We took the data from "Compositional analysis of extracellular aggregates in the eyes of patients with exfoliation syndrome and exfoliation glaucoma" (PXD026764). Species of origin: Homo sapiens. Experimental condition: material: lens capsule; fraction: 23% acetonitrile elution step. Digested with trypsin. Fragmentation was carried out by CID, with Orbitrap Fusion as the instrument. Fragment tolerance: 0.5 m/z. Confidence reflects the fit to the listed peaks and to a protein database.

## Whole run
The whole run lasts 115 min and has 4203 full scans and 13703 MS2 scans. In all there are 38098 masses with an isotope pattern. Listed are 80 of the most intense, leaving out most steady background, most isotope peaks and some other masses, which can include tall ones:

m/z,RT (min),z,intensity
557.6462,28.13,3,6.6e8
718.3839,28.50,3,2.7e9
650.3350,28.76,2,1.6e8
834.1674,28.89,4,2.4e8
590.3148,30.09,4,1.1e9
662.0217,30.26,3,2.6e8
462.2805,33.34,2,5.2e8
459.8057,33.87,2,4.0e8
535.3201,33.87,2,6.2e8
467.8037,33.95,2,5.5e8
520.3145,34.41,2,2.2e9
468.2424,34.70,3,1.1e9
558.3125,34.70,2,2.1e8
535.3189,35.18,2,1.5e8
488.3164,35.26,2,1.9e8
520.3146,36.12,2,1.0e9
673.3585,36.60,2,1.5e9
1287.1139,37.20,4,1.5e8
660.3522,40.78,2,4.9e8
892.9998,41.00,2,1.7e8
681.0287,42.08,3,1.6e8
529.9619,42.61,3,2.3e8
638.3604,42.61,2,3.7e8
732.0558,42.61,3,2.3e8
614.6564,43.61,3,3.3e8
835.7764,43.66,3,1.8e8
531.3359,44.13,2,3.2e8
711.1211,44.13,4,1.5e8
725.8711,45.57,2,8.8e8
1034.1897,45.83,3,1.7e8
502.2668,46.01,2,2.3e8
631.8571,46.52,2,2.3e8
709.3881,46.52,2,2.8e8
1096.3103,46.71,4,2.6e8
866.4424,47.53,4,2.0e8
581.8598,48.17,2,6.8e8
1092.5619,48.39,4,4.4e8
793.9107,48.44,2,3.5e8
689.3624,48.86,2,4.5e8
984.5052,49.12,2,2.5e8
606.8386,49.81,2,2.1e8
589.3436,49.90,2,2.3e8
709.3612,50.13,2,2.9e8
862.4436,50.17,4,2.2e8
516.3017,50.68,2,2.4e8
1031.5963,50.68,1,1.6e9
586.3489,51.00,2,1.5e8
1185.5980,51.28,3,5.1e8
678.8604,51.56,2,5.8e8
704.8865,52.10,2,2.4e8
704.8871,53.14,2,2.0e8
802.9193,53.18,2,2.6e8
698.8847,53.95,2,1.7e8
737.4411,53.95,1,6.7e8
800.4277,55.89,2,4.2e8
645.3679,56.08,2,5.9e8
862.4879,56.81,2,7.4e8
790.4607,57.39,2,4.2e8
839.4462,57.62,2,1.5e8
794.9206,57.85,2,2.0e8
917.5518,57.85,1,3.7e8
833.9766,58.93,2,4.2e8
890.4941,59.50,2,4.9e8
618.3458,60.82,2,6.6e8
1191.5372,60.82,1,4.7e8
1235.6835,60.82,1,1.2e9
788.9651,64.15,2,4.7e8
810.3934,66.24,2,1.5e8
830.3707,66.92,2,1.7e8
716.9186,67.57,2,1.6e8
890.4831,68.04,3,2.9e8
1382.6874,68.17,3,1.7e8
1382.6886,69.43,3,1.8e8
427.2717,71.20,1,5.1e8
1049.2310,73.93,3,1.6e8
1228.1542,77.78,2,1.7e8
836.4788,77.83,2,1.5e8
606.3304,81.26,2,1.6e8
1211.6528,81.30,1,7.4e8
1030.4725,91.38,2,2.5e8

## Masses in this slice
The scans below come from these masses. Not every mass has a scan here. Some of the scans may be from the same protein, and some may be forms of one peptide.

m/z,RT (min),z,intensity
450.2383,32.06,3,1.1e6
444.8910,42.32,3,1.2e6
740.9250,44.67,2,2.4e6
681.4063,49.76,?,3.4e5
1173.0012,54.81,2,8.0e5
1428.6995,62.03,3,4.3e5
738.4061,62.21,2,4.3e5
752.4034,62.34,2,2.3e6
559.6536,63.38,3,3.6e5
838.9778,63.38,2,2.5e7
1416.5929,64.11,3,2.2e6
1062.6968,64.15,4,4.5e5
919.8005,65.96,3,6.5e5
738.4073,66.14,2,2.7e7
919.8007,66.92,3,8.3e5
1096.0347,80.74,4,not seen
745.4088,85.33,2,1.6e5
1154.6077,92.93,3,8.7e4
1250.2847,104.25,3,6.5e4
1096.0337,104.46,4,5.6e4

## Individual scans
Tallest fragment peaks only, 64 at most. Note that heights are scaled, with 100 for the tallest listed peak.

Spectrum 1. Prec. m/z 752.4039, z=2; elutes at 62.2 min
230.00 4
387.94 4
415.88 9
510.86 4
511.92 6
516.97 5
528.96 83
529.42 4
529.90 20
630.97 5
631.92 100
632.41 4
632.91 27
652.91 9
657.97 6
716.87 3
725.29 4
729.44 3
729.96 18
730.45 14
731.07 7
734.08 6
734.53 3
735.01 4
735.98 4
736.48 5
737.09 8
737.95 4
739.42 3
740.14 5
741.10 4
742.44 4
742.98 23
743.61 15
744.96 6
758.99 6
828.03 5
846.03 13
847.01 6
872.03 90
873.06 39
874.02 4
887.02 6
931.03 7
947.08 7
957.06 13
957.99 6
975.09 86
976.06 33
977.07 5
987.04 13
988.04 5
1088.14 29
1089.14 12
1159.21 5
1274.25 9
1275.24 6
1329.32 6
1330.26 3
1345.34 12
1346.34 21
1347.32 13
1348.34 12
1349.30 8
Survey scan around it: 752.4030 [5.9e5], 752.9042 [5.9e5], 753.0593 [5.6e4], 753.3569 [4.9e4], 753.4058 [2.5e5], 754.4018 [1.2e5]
Putative IDs:
  [TMT6plex]-WTDITEPSIGR - 99%
Peaks accounted for:
m/z 387.94: a1
m/z 415.88: b1
m/z 510.86: y5-H2O
m/z 511.92: y5-NH3
m/z 516.97: b2
m/z 528.96: y5
m/z 631.92: b3
m/z 657.97: y6
m/z 742.98: parent-H2O^2+
m/z 744.96: b4
m/z 758.99: y7
m/z 828.03: b5-H2O
m/z 846.03: b5
m/z 847.01: b5 13C
m/z 872.03: y8
m/z 873.06: y8 13C
m/z 957.06: b6-H2O
m/z 957.99: b6-H2O 13C
m/z 975.09: b6
m/z 976.06: b6 13C
m/z 987.04: y9
m/z 988.04: y9 13C
m/z 1088.14: y10
m/z 1089.14: y10 13C
m/z 1159.21: b8
m/z 1329.32: b10
m/z 1330.26: b10 13C

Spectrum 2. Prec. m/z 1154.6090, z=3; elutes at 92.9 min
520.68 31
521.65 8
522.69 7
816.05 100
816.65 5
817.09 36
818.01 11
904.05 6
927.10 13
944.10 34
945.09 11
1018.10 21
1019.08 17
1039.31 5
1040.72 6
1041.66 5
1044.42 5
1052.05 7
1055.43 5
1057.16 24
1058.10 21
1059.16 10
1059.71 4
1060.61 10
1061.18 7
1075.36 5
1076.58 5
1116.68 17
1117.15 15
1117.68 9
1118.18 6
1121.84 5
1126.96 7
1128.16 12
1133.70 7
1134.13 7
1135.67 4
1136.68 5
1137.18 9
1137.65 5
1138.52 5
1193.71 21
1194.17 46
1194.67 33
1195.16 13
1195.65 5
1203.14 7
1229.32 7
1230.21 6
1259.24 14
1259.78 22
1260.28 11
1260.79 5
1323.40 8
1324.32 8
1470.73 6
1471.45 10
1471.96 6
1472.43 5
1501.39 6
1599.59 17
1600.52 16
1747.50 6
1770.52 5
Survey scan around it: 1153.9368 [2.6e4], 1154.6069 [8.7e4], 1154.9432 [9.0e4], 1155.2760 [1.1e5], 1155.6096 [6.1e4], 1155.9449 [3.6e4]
Putative IDs:
  [TMT6plex]-ETPFLSNPGTNLVFEDEITALQPEVDK[TMT6plex] - 90%
Peaks accounted for:
m/z 816.05: y5
m/z 904.05: b6
m/z 927.10: y6-NH3
m/z 944.10: y6
m/z 945.09: y6 13C
m/z 1018.10: b7
m/z 1019.08: b7 13C
m/z 1039.31: y7-H2O
m/z 1057.16: y7
m/z 1060.61: b17^2+
m/z 1116.68: b18^2+
m/z 1128.16: y8
m/z 1194.17: b20-H2O^2+
m/z 1229.32: y9
m/z 1230.21: y9 13C
m/z 1259.78: b21^2+
m/z 1324.32: y10-H2O
m/z 1471.45: y11
m/z 1501.39: y25^2+
m/z 1599.59: b13
m/z 1600.52: b13 13C

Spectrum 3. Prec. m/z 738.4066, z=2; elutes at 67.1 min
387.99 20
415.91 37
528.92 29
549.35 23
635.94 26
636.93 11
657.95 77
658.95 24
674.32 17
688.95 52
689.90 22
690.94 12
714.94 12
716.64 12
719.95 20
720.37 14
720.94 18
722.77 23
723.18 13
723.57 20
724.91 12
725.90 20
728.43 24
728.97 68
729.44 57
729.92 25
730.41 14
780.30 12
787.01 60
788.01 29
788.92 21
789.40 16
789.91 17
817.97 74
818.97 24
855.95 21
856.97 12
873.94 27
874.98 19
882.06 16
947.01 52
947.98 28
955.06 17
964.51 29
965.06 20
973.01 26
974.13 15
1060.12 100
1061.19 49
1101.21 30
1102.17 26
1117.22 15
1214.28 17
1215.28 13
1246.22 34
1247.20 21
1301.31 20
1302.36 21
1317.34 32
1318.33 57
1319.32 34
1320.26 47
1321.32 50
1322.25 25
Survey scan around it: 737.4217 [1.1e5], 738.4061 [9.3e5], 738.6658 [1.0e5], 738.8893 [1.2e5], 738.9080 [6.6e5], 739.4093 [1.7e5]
Putative IDs:
  [TMT6plex]-WLEESVQLSR - 95%
Peaks accounted for:
m/z 415.91: b1
m/z 528.92: b2
m/z 657.95: b3
m/z 658.95: b3 13C
m/z 688.95: y6
m/z 689.90: y6 13C
m/z 728.97: parent-H2O^2+
m/z 787.01: b4
m/z 788.01: b4 13C
m/z 817.97: y7
m/z 818.97: y7 13C
m/z 947.01: y8
m/z 947.98: y8 13C
m/z 955.06: b6-H2O
m/z 1060.12: y9
m/z 1061.19: y9 13C
m/z 1101.21: b7
m/z 1102.17: b7 13C
m/z 1214.28: b8
m/z 1215.28: b8 13C
m/z 1301.31: b9
m/z 1302.36: b9 13C

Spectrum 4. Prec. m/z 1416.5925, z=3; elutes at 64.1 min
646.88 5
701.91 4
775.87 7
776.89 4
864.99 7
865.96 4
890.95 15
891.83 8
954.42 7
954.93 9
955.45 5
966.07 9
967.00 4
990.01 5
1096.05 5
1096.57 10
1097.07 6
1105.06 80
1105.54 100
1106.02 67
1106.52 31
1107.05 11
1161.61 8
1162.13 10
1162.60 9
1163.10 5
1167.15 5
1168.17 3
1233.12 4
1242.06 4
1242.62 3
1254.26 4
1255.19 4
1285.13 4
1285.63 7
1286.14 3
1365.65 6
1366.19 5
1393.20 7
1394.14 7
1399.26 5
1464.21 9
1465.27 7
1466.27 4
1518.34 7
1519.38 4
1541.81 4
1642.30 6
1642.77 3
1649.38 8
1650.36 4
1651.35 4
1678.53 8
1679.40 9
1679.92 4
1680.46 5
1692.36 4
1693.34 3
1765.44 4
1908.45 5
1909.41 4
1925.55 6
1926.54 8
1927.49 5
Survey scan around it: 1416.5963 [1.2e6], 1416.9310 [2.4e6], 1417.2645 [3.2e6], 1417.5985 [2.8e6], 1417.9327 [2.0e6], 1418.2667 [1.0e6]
Putative IDs:
  [TMT6plex]-AQC[Carbamidomethyl]IYTGGSSYTC[Carbamidomethyl]SC[Carbamidomethyl]LPGFSGDGQAC[Carbamidomethyl]QDVDEC[Carbamidomethyl]QPSR - 99%
Peaks accounted for:
m/z 646.88: y5
m/z 701.91: b4
m/z 775.87: y6
m/z 776.89: y6 13C
m/z 864.99: b5
m/z 865.96: b5 13C
m/z 890.95: y7
m/z 891.83: y7 13C
m/z 954.93: y17^2+
m/z 966.07: b6
m/z 967.00: b6 13C
m/z 990.01: y8
m/z 1096.57: b18^2+ or y20-NH3^2+
m/z 1105.54: y20^2+
m/z 1162.13: y21^2+
m/z 1167.15: b9
m/z 1168.17: b9 13C
m/z 1254.26: b10
m/z 1255.19: b10 13C
m/z 1285.13: y23^2+
m/z 1393.20: y11
m/z 1394.14: y11 13C
m/z 1399.26: b11-H2O
m/z 1464.21: y12
m/z 1465.27: y12 13C
m/z 1518.34: b12
m/z 1519.38: b12 13C
m/z 1649.38: y14
m/z 1650.36: y14 13C
m/z 1678.53: b13
m/z 1679.40: b13 13C
m/z 1765.44: b14
m/z 1925.55: b15
m/z 1926.54: b15 13C

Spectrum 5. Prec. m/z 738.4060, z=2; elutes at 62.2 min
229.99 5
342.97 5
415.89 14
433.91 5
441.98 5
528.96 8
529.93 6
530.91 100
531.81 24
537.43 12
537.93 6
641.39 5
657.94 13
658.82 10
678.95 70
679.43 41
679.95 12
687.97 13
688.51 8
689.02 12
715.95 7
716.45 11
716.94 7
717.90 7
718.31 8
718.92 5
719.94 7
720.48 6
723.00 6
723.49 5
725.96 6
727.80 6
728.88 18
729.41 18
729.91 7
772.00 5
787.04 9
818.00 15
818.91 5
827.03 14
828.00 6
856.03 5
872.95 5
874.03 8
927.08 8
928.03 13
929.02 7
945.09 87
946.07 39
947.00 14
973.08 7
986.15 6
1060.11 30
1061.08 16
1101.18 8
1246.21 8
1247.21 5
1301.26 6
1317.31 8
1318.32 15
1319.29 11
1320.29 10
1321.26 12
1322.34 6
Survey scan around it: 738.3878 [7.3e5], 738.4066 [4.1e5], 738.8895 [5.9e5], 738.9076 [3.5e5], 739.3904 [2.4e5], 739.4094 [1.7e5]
Same precursor as scan 3, but 5 min earlier. Shared peaks include that scan's b1, b2, b3, b4, b7, b9, y7 and y9.
Putative IDs:
  [TMT6plex]-WLEESVQLSR - 95%
Peaks accounted for:
m/z 415.89: b1
m/z 528.96: b2
m/z 530.91: y9^2+
m/z 657.94: b3
m/z 787.04: b4
m/z 818.00: y7
m/z 818.91: y7 13C
m/z 856.03: b5-H2O
m/z 874.03: b5
m/z 973.08: b6
m/z 1060.11: y9
m/z 1061.08: y9 13C
m/z 1101.18: b7
m/z 1301.26: b9

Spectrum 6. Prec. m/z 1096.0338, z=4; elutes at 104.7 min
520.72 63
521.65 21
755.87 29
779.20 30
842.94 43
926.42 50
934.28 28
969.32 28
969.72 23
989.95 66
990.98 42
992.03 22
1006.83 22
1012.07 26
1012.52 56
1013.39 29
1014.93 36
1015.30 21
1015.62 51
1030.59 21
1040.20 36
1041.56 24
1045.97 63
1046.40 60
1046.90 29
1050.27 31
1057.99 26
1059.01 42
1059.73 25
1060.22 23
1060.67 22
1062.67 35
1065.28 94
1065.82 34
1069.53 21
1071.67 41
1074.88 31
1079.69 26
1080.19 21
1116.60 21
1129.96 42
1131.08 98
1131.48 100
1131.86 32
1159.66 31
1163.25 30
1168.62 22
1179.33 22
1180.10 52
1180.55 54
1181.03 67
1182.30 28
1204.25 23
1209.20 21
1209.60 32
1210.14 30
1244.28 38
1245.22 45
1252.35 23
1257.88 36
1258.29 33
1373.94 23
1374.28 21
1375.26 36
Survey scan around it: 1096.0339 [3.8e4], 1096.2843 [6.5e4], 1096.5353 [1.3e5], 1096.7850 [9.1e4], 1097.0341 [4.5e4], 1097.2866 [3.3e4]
Putative IDs: no peptide assigned

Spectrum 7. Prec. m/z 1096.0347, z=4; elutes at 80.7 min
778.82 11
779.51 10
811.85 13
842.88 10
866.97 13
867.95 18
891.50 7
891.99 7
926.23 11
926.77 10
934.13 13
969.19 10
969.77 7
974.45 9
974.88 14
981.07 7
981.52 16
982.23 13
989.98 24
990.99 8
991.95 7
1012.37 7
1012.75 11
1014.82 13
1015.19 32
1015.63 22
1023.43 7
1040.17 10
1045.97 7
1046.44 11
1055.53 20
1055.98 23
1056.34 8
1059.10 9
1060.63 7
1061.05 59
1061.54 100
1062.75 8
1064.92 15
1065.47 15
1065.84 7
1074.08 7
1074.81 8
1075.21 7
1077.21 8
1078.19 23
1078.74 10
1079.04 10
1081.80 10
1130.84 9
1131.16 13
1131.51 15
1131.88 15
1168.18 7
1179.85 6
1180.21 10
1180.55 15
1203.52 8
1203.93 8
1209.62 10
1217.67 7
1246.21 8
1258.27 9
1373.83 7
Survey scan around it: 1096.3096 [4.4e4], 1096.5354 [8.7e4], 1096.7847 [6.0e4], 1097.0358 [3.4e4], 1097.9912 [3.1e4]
Putative IDs: unidentified

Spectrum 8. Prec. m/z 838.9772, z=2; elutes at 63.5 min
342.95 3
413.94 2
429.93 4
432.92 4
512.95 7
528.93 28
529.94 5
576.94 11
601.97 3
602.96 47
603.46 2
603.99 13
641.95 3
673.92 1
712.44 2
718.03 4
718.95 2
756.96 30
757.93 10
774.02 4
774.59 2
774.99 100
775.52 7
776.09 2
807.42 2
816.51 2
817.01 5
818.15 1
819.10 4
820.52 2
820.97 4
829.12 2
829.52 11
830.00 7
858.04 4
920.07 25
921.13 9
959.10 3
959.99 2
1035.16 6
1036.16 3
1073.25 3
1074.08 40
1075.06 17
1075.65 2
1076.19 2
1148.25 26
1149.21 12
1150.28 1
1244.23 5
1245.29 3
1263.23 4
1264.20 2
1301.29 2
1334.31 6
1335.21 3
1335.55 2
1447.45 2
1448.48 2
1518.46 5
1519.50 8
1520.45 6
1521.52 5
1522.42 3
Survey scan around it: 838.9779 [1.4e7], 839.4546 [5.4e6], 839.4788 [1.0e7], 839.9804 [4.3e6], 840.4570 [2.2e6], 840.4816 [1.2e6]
Putative IDs:
  [TMT6plex]-LADLDTTDGLGK[TMT6plex] - 99%
Peaks accounted for:
m/z 342.95: b1
m/z 413.94: b2
m/z 432.92: y2
m/z 528.93: b3
m/z 529.94: b3 13C
m/z 602.96: y4
m/z 641.95: b4
m/z 718.03: y5
m/z 718.95: y5 13C
m/z 756.96: b5
m/z 757.93: b5 13C
m/z 819.10: y6
m/z 829.52: parent-H2O^2+
m/z 858.04: b6
m/z 920.07: y7
m/z 921.13: y7 13C
m/z 959.10: b7
m/z 959.99: b7 13C
m/z 1035.16: y8
m/z 1036.16: y8 13C
m/z 1074.08: b8
m/z 1075.06: b8 13C
m/z 1148.25: y9
m/z 1149.21: y9 13C
m/z 1244.23: b10
m/z 1263.23: y10
m/z 1264.20: y10 13C
m/z 1301.29: b11
m/z 1334.31: y11
m/z 1335.21: y11 13C

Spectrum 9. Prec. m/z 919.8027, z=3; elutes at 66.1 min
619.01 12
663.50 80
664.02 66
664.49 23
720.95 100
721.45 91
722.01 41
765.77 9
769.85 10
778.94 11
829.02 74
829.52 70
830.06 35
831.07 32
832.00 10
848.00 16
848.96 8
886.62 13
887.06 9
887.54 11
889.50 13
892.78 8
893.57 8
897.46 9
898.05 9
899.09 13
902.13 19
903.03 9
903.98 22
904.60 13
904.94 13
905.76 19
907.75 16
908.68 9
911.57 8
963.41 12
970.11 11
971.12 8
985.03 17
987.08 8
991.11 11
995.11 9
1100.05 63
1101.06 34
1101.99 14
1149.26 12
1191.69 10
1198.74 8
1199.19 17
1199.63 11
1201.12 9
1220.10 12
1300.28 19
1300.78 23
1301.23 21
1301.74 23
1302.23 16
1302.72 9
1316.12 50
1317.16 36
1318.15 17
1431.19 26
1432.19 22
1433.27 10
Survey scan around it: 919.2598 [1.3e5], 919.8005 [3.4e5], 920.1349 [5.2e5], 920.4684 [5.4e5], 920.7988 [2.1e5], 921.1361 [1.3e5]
Putative IDs:
  [TMT6plex]-MTFC[Carbamidomethyl]SEN[Deamidated]TDDLLLRPTQEK[TMT6plex] - 90%
Peaks accounted for:
m/z 664.02: y9^2+
m/z 720.95: y10^2+
m/z 778.94: y11^2+
m/z 829.02: b12^2+ or y12^2+
m/z 886.62: y13^2+
m/z 985.03: b6
m/z 1100.05: b7
m/z 1101.06: b7 13C
m/z 1198.74: y18^2+
m/z 1201.12: b8
m/z 1316.12: b9
m/z 1317.16: b9 13C
m/z 1431.19: b10
m/z 1432.19: b10 13C

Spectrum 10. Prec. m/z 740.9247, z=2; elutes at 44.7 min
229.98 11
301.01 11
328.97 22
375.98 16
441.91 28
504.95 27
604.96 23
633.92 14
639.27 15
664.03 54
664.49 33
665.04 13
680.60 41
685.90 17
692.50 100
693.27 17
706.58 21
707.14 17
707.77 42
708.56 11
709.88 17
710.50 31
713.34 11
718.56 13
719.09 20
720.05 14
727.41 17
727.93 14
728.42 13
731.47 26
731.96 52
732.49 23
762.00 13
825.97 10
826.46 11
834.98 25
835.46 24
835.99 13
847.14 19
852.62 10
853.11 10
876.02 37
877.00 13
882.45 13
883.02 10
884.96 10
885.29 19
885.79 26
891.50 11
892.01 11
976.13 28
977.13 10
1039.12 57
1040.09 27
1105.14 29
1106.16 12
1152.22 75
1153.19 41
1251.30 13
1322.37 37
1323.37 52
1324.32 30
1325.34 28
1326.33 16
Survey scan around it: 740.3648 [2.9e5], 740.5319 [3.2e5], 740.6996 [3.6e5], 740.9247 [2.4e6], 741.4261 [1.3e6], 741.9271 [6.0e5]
Putative IDs:
  [TMT6plex]-VLYNQEEK[TMT6plex] - 99%
Peaks accounted for:
m/z 301.01: a1
m/z 328.97: b1
m/z 375.98: y1
m/z 441.91: b2
m/z 504.95: y2
m/z 604.96: b3
m/z 633.92: y3
m/z 719.09: b4
m/z 731.96: parent-H2O^2+
m/z 762.00: y4
m/z 847.14: b5
m/z 876.02: y5
m/z 877.00: y5 13C
m/z 976.13: b6
m/z 977.13: b6 13C
m/z 1039.12: y6
m/z 1040.09: y6 13C
m/z 1105.14: b7
m/z 1106.16: b7 13C
m/z 1152.22: y7
m/z 1153.19: y7 13C

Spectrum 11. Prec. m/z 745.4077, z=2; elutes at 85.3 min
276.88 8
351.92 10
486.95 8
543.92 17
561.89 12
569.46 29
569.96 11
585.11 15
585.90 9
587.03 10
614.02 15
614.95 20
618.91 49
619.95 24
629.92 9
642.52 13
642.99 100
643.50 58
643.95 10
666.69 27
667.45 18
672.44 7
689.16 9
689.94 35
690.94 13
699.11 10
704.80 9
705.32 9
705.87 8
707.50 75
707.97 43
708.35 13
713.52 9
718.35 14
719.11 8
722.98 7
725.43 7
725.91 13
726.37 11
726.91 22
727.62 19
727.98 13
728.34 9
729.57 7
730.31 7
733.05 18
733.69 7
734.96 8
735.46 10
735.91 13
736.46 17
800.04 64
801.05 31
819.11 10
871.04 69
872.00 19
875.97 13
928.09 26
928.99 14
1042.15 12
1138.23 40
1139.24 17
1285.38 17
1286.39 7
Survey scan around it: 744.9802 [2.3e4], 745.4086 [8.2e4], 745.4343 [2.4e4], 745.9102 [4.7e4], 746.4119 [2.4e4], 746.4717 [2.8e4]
Putative IDs:
  [TMT6plex]-ITGLDAAGPLFEG - 99%
Peaks accounted for:
m/z 351.92: y3
m/z 543.92: y5-H2O
m/z 561.89: y5
m/z 614.02: b4
m/z 618.91: y6
m/z 619.95: y6 13C
m/z 689.94: y7
m/z 690.94: y7 13C
m/z 735.91: parent-H2O^2+
m/z 800.04: b6
m/z 801.05: b6 13C
m/z 871.04: b7
m/z 872.00: b7 13C
m/z 875.97: y9
m/z 928.09: b8
m/z 928.99: b8 13C
m/z 1138.23: b10
m/z 1139.24: b10 13C
m/z 1285.38: b11
m/z 1286.39: b11 13C

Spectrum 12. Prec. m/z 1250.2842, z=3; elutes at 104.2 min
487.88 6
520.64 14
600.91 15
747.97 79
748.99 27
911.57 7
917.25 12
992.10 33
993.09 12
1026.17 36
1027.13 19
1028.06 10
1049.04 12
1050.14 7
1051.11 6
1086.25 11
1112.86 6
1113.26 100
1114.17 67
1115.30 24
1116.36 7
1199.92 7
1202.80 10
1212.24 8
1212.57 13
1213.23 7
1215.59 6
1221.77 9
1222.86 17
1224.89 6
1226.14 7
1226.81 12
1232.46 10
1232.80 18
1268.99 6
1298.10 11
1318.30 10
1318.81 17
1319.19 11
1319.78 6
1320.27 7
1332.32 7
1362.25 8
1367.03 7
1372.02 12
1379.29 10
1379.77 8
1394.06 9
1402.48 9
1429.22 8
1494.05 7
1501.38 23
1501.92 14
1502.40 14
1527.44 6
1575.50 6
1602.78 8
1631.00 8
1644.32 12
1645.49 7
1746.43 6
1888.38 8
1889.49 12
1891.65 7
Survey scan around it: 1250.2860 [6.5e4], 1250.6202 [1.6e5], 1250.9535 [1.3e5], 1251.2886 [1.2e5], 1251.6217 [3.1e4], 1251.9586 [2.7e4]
Putative IDs:
  [TMT6plex]-Q[Deamidated]ELFPFGPGQGDLELEDGDDFVSPALELSGALR - 60%
Peaks accounted for:
m/z 487.88: b2
m/z 600.91: b3
m/z 747.97: b4
m/z 748.99: b4 13C
m/z 992.10: b6
m/z 993.09: b6 13C
m/z 1026.17: y10
m/z 1027.13: y10 13C
m/z 1113.26: y11
m/z 1114.17: y11 13C
m/z 1212.57: y12
m/z 1268.99: b21^2+
m/z 1318.81: b22^2+
m/z 1362.25: b23^2+
m/z 1379.29: y27^2+
m/z 1501.38: y29^2+
m/z 1631.00: y31^2+

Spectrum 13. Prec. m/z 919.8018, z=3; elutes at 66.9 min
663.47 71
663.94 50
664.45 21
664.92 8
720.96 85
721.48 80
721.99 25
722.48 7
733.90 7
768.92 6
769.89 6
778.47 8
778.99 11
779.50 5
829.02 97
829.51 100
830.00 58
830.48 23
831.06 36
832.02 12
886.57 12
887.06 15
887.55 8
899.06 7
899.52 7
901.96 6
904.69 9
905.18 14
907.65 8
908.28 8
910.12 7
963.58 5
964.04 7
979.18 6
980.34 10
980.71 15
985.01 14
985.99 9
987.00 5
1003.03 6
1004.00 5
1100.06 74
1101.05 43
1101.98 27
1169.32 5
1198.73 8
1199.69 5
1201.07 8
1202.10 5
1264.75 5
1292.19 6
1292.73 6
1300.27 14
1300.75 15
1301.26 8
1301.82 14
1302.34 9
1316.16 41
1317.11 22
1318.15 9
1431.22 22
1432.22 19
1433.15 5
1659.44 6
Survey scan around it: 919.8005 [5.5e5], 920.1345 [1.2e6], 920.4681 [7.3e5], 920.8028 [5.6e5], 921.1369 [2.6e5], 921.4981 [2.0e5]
The same precursor as scan 9. Recurring here: scan 9's b8, b9, b10, y9^2+, y10^2+, y11^2+, y13^2+ and y18^2+.
Putative IDs:
  [TMT6plex]-MTFC[Carbamidomethyl]SEN[Deamidated]TDDLLLRPTQEK[TMT6plex] - 90%
Peaks accounted for:
m/z 663.94: y9^2+
m/z 720.96: y10^2+
m/z 768.92: b4
m/z 778.99: y11^2+
m/z 829.02: b12^2+ or y12^2+
m/z 887.06: y13^2+
m/z 963.58: b14^2+
m/z 985.01: b6
m/z 985.99: b6 13C
m/z 1100.06: b7
m/z 1101.05: b7 13C
m/z 1198.73: y18^2+
m/z 1201.07: b8
m/z 1202.10: b8 13C
m/z 1316.16: b9
m/z 1317.11: b9 13C
m/z 1431.22: b10
m/z 1432.22: b10 13C

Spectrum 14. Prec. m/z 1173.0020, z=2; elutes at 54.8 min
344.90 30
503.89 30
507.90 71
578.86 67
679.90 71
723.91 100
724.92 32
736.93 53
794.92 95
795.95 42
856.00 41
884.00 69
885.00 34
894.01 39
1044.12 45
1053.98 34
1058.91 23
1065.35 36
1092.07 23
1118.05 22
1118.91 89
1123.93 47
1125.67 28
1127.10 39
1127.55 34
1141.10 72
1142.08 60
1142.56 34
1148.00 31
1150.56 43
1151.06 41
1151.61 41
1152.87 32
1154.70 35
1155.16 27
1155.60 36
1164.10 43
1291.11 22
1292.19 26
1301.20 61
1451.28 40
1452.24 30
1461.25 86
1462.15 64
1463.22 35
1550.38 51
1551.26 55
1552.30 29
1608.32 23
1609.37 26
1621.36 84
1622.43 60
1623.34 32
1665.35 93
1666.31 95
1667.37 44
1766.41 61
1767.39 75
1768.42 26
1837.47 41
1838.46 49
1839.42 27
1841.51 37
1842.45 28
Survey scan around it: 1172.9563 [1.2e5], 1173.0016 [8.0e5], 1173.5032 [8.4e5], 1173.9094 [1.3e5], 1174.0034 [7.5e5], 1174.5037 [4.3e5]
Putative IDs:
  [TMT6plex]-DYATGFC[Carbamidomethyl]C[Carbamidomethyl]SC[Carbamidomethyl]VAGYTGNGR - 99%
Peaks accounted for:
m/z 344.90: b1
m/z 503.89: y5
m/z 507.90: b2
m/z 578.86: b3
m/z 679.90: b4
m/z 723.91: y7
m/z 724.92: y7 13C
m/z 736.93: b5
m/z 794.92: y8
m/z 795.95: y8 13C
m/z 884.00: b6
m/z 885.00: b6 13C
m/z 894.01: y9
m/z 1044.12: b7
m/z 1053.98: y10
m/z 1141.10: y11
m/z 1142.08: y11 13C
m/z 1291.11: b9
m/z 1301.20: y12
m/z 1451.28: b10
m/z 1452.24: b10 13C
m/z 1461.25: y13
m/z 1462.15: y13 13C
m/z 1550.38: b11
m/z 1551.26: b11 13C
m/z 1608.32: y14
m/z 1609.37: y14 13C
m/z 1621.36: b12
m/z 1622.43: b12 13C
m/z 1665.35: y15
m/z 1666.31: y15 13C
m/z 1766.41: y16
m/z 1767.39: y16 13C
m/z 1837.47: y17
m/z 1838.46: y17 13C
m/z 1841.51: b14
m/z 1842.45: b14 13C

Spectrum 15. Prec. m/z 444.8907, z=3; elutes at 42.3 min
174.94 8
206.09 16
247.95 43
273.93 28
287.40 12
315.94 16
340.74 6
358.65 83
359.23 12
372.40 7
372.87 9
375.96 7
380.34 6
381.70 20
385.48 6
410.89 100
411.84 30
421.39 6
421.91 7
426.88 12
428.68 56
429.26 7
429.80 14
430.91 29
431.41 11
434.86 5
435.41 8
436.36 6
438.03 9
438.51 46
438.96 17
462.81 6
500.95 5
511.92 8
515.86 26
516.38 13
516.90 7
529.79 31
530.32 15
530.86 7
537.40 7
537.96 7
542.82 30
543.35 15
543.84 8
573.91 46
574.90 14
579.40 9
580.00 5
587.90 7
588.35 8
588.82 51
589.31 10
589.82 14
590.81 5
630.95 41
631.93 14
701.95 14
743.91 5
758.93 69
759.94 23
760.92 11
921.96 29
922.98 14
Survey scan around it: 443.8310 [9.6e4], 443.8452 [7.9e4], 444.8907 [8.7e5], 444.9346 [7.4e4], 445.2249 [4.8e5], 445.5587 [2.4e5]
Putative IDs:
  GRC[Carbamidomethyl]NTLGYHVR - 95%
Peaks accounted for:
m/z 174.94: y1
m/z 273.93: y2
m/z 287.40: y4^2+
m/z 315.94: y5^2+
m/z 372.87: y6^2+
m/z 410.89: y3
m/z 411.84: y3 13C
m/z 438.51: parent-H2O^3+
m/z 529.79: b9^2+
m/z 573.91: y4
m/z 574.90: y4 13C
m/z 579.40: b10^2+
m/z 588.82: b5
m/z 630.95: y5
m/z 631.93: y5 13C
m/z 701.95: b6
m/z 758.93: b7
m/z 759.94: b7 13C
m/z 921.96: b8
m/z 922.98: b8 13C

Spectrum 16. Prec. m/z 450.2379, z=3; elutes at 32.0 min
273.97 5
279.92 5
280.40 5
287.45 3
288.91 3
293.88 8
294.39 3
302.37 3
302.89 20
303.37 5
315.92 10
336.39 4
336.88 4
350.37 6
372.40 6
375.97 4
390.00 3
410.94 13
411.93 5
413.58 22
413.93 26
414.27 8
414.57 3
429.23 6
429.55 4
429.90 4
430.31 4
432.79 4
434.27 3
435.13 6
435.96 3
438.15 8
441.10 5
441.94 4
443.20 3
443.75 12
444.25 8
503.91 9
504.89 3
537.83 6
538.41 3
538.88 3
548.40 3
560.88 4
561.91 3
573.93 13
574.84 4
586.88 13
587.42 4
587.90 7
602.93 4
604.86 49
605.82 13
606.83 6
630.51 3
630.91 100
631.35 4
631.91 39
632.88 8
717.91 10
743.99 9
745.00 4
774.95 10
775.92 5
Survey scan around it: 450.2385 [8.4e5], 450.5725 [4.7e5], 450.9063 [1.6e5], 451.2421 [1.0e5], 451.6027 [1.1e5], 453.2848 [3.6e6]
Relative to scan 15, this peptide measures about 16.04 Da heavier. The peaks in common include that scan's y3, y4, y5 and y5^2+. Shifted by that mass: that scan's b5 to 604.86 (b3 here), b6 to 717.91 (b4 here), b7 to 774.95 (b5 here).
Putative IDs:
  [TMT6plex]-C[Carbamidomethyl]NTLGYHVR - 98%
Peaks accounted for:
m/z 302.89: b3^2+
m/z 315.92: y5^2+
m/z 410.94: y3
m/z 411.93: y3 13C
m/z 413.93: y7-H2O^2+
m/z 444.25: parent-H2O^3+
m/z 503.91: b2
m/z 504.89: b2 13C
m/z 573.93: y4
m/z 574.84: y4 13C
m/z 586.88: b3-H2O
m/z 604.86: b3
m/z 605.82: b3 13C
m/z 630.91: y5
m/z 717.91: b4
m/z 743.99: y6
m/z 745.00: y6 13C
m/z 774.95: b5
m/z 775.92: b5 13C

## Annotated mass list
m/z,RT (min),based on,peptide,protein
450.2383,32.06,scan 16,[TMT6plex]-C[Carbamidomethyl]NTLGYHVR,LIPC
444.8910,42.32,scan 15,GRC[Carbamidomethyl]NTLGYHVR,LIPC
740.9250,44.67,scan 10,[TMT6plex]-VLYNQEEK[TMT6plex],NID1
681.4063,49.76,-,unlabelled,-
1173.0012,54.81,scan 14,[TMT6plex]-DYATGFC[Carbamidomethyl]C[Carbamidomethyl]SC[Carbamidomethyl]VAGYTGNGR,NID1
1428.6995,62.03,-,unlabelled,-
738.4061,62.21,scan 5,[TMT6plex]-WLEESVQLSR,LIPC
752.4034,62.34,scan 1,[TMT6plex]-WTDITEPSIGR,NID1
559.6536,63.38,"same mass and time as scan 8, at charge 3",[TMT6plex]-LADLDTTDGLGK[TMT6plex],NID1
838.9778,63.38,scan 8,[TMT6plex]-LADLDTTDGLGK[TMT6plex],NID1
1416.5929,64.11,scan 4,[TMT6plex]-AQC[Carbamidomethyl]IYTGGSSYTC[Carbamidomethyl]SC[Carbamidomethyl]LPGFSGDGQAC[Carbamidomethyl]QDVDEC[Carbamidomethyl]QPSR,NID1
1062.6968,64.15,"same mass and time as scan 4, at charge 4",[TMT6plex]-AQC[Carbamidomethyl]IYTGGSSYTC[Carbamidomethyl]SC[Carbamidomethyl]LPGFSGDGQAC[Carbamidomethyl]QDVDEC[Carbamidomethyl]QPSR,NID1
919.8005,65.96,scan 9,[TMT6plex]-MTFC[Carbamidomethyl]SEN[Deamidated]TDDLLLRPTQEK[TMT6plex],LIPC
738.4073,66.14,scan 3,[TMT6plex]-WLEESVQLSR,LIPC
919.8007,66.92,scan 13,[TMT6plex]-MTFC[Carbamidomethyl]SEN[Deamidated]TDDLLLRPTQEK[TMT6plex],LIPC
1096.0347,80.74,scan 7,unlabelled,-
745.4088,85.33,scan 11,[TMT6plex]-ITGLDAAGPLFEG,LIPC
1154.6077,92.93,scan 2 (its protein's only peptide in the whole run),[TMT6plex]-ETPFLSNPGTNLVFEDEITALQPEVDK[TMT6plex],NT5E (rests on one peptide)
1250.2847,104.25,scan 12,[TMT6plex]-Q[Deamidated]ELFPFGPGQGDLELEDGDDFVSPALELSGALR (uncertain),"NID1, if the peptide is right"
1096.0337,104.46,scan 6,unlabelled,-

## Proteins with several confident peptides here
- Scans 1, 4, 8, 10 and 14: 5 peptides of Nidogen-1 (NID1, P14543). These scans cover residues 108-119, 405-423, 640-647, 775-810 and 994-1004 of its 1247 residues. Scan 12 may belong here too.
- Scans 3, 5, 9, 11, 13, 15 and 16: 5 peptides of Hepatic triacylglycerol lipase (LIPC, P11150). These scans cover residues 150-159, 190-202, 319-329 and 464-482 of its 499 residues.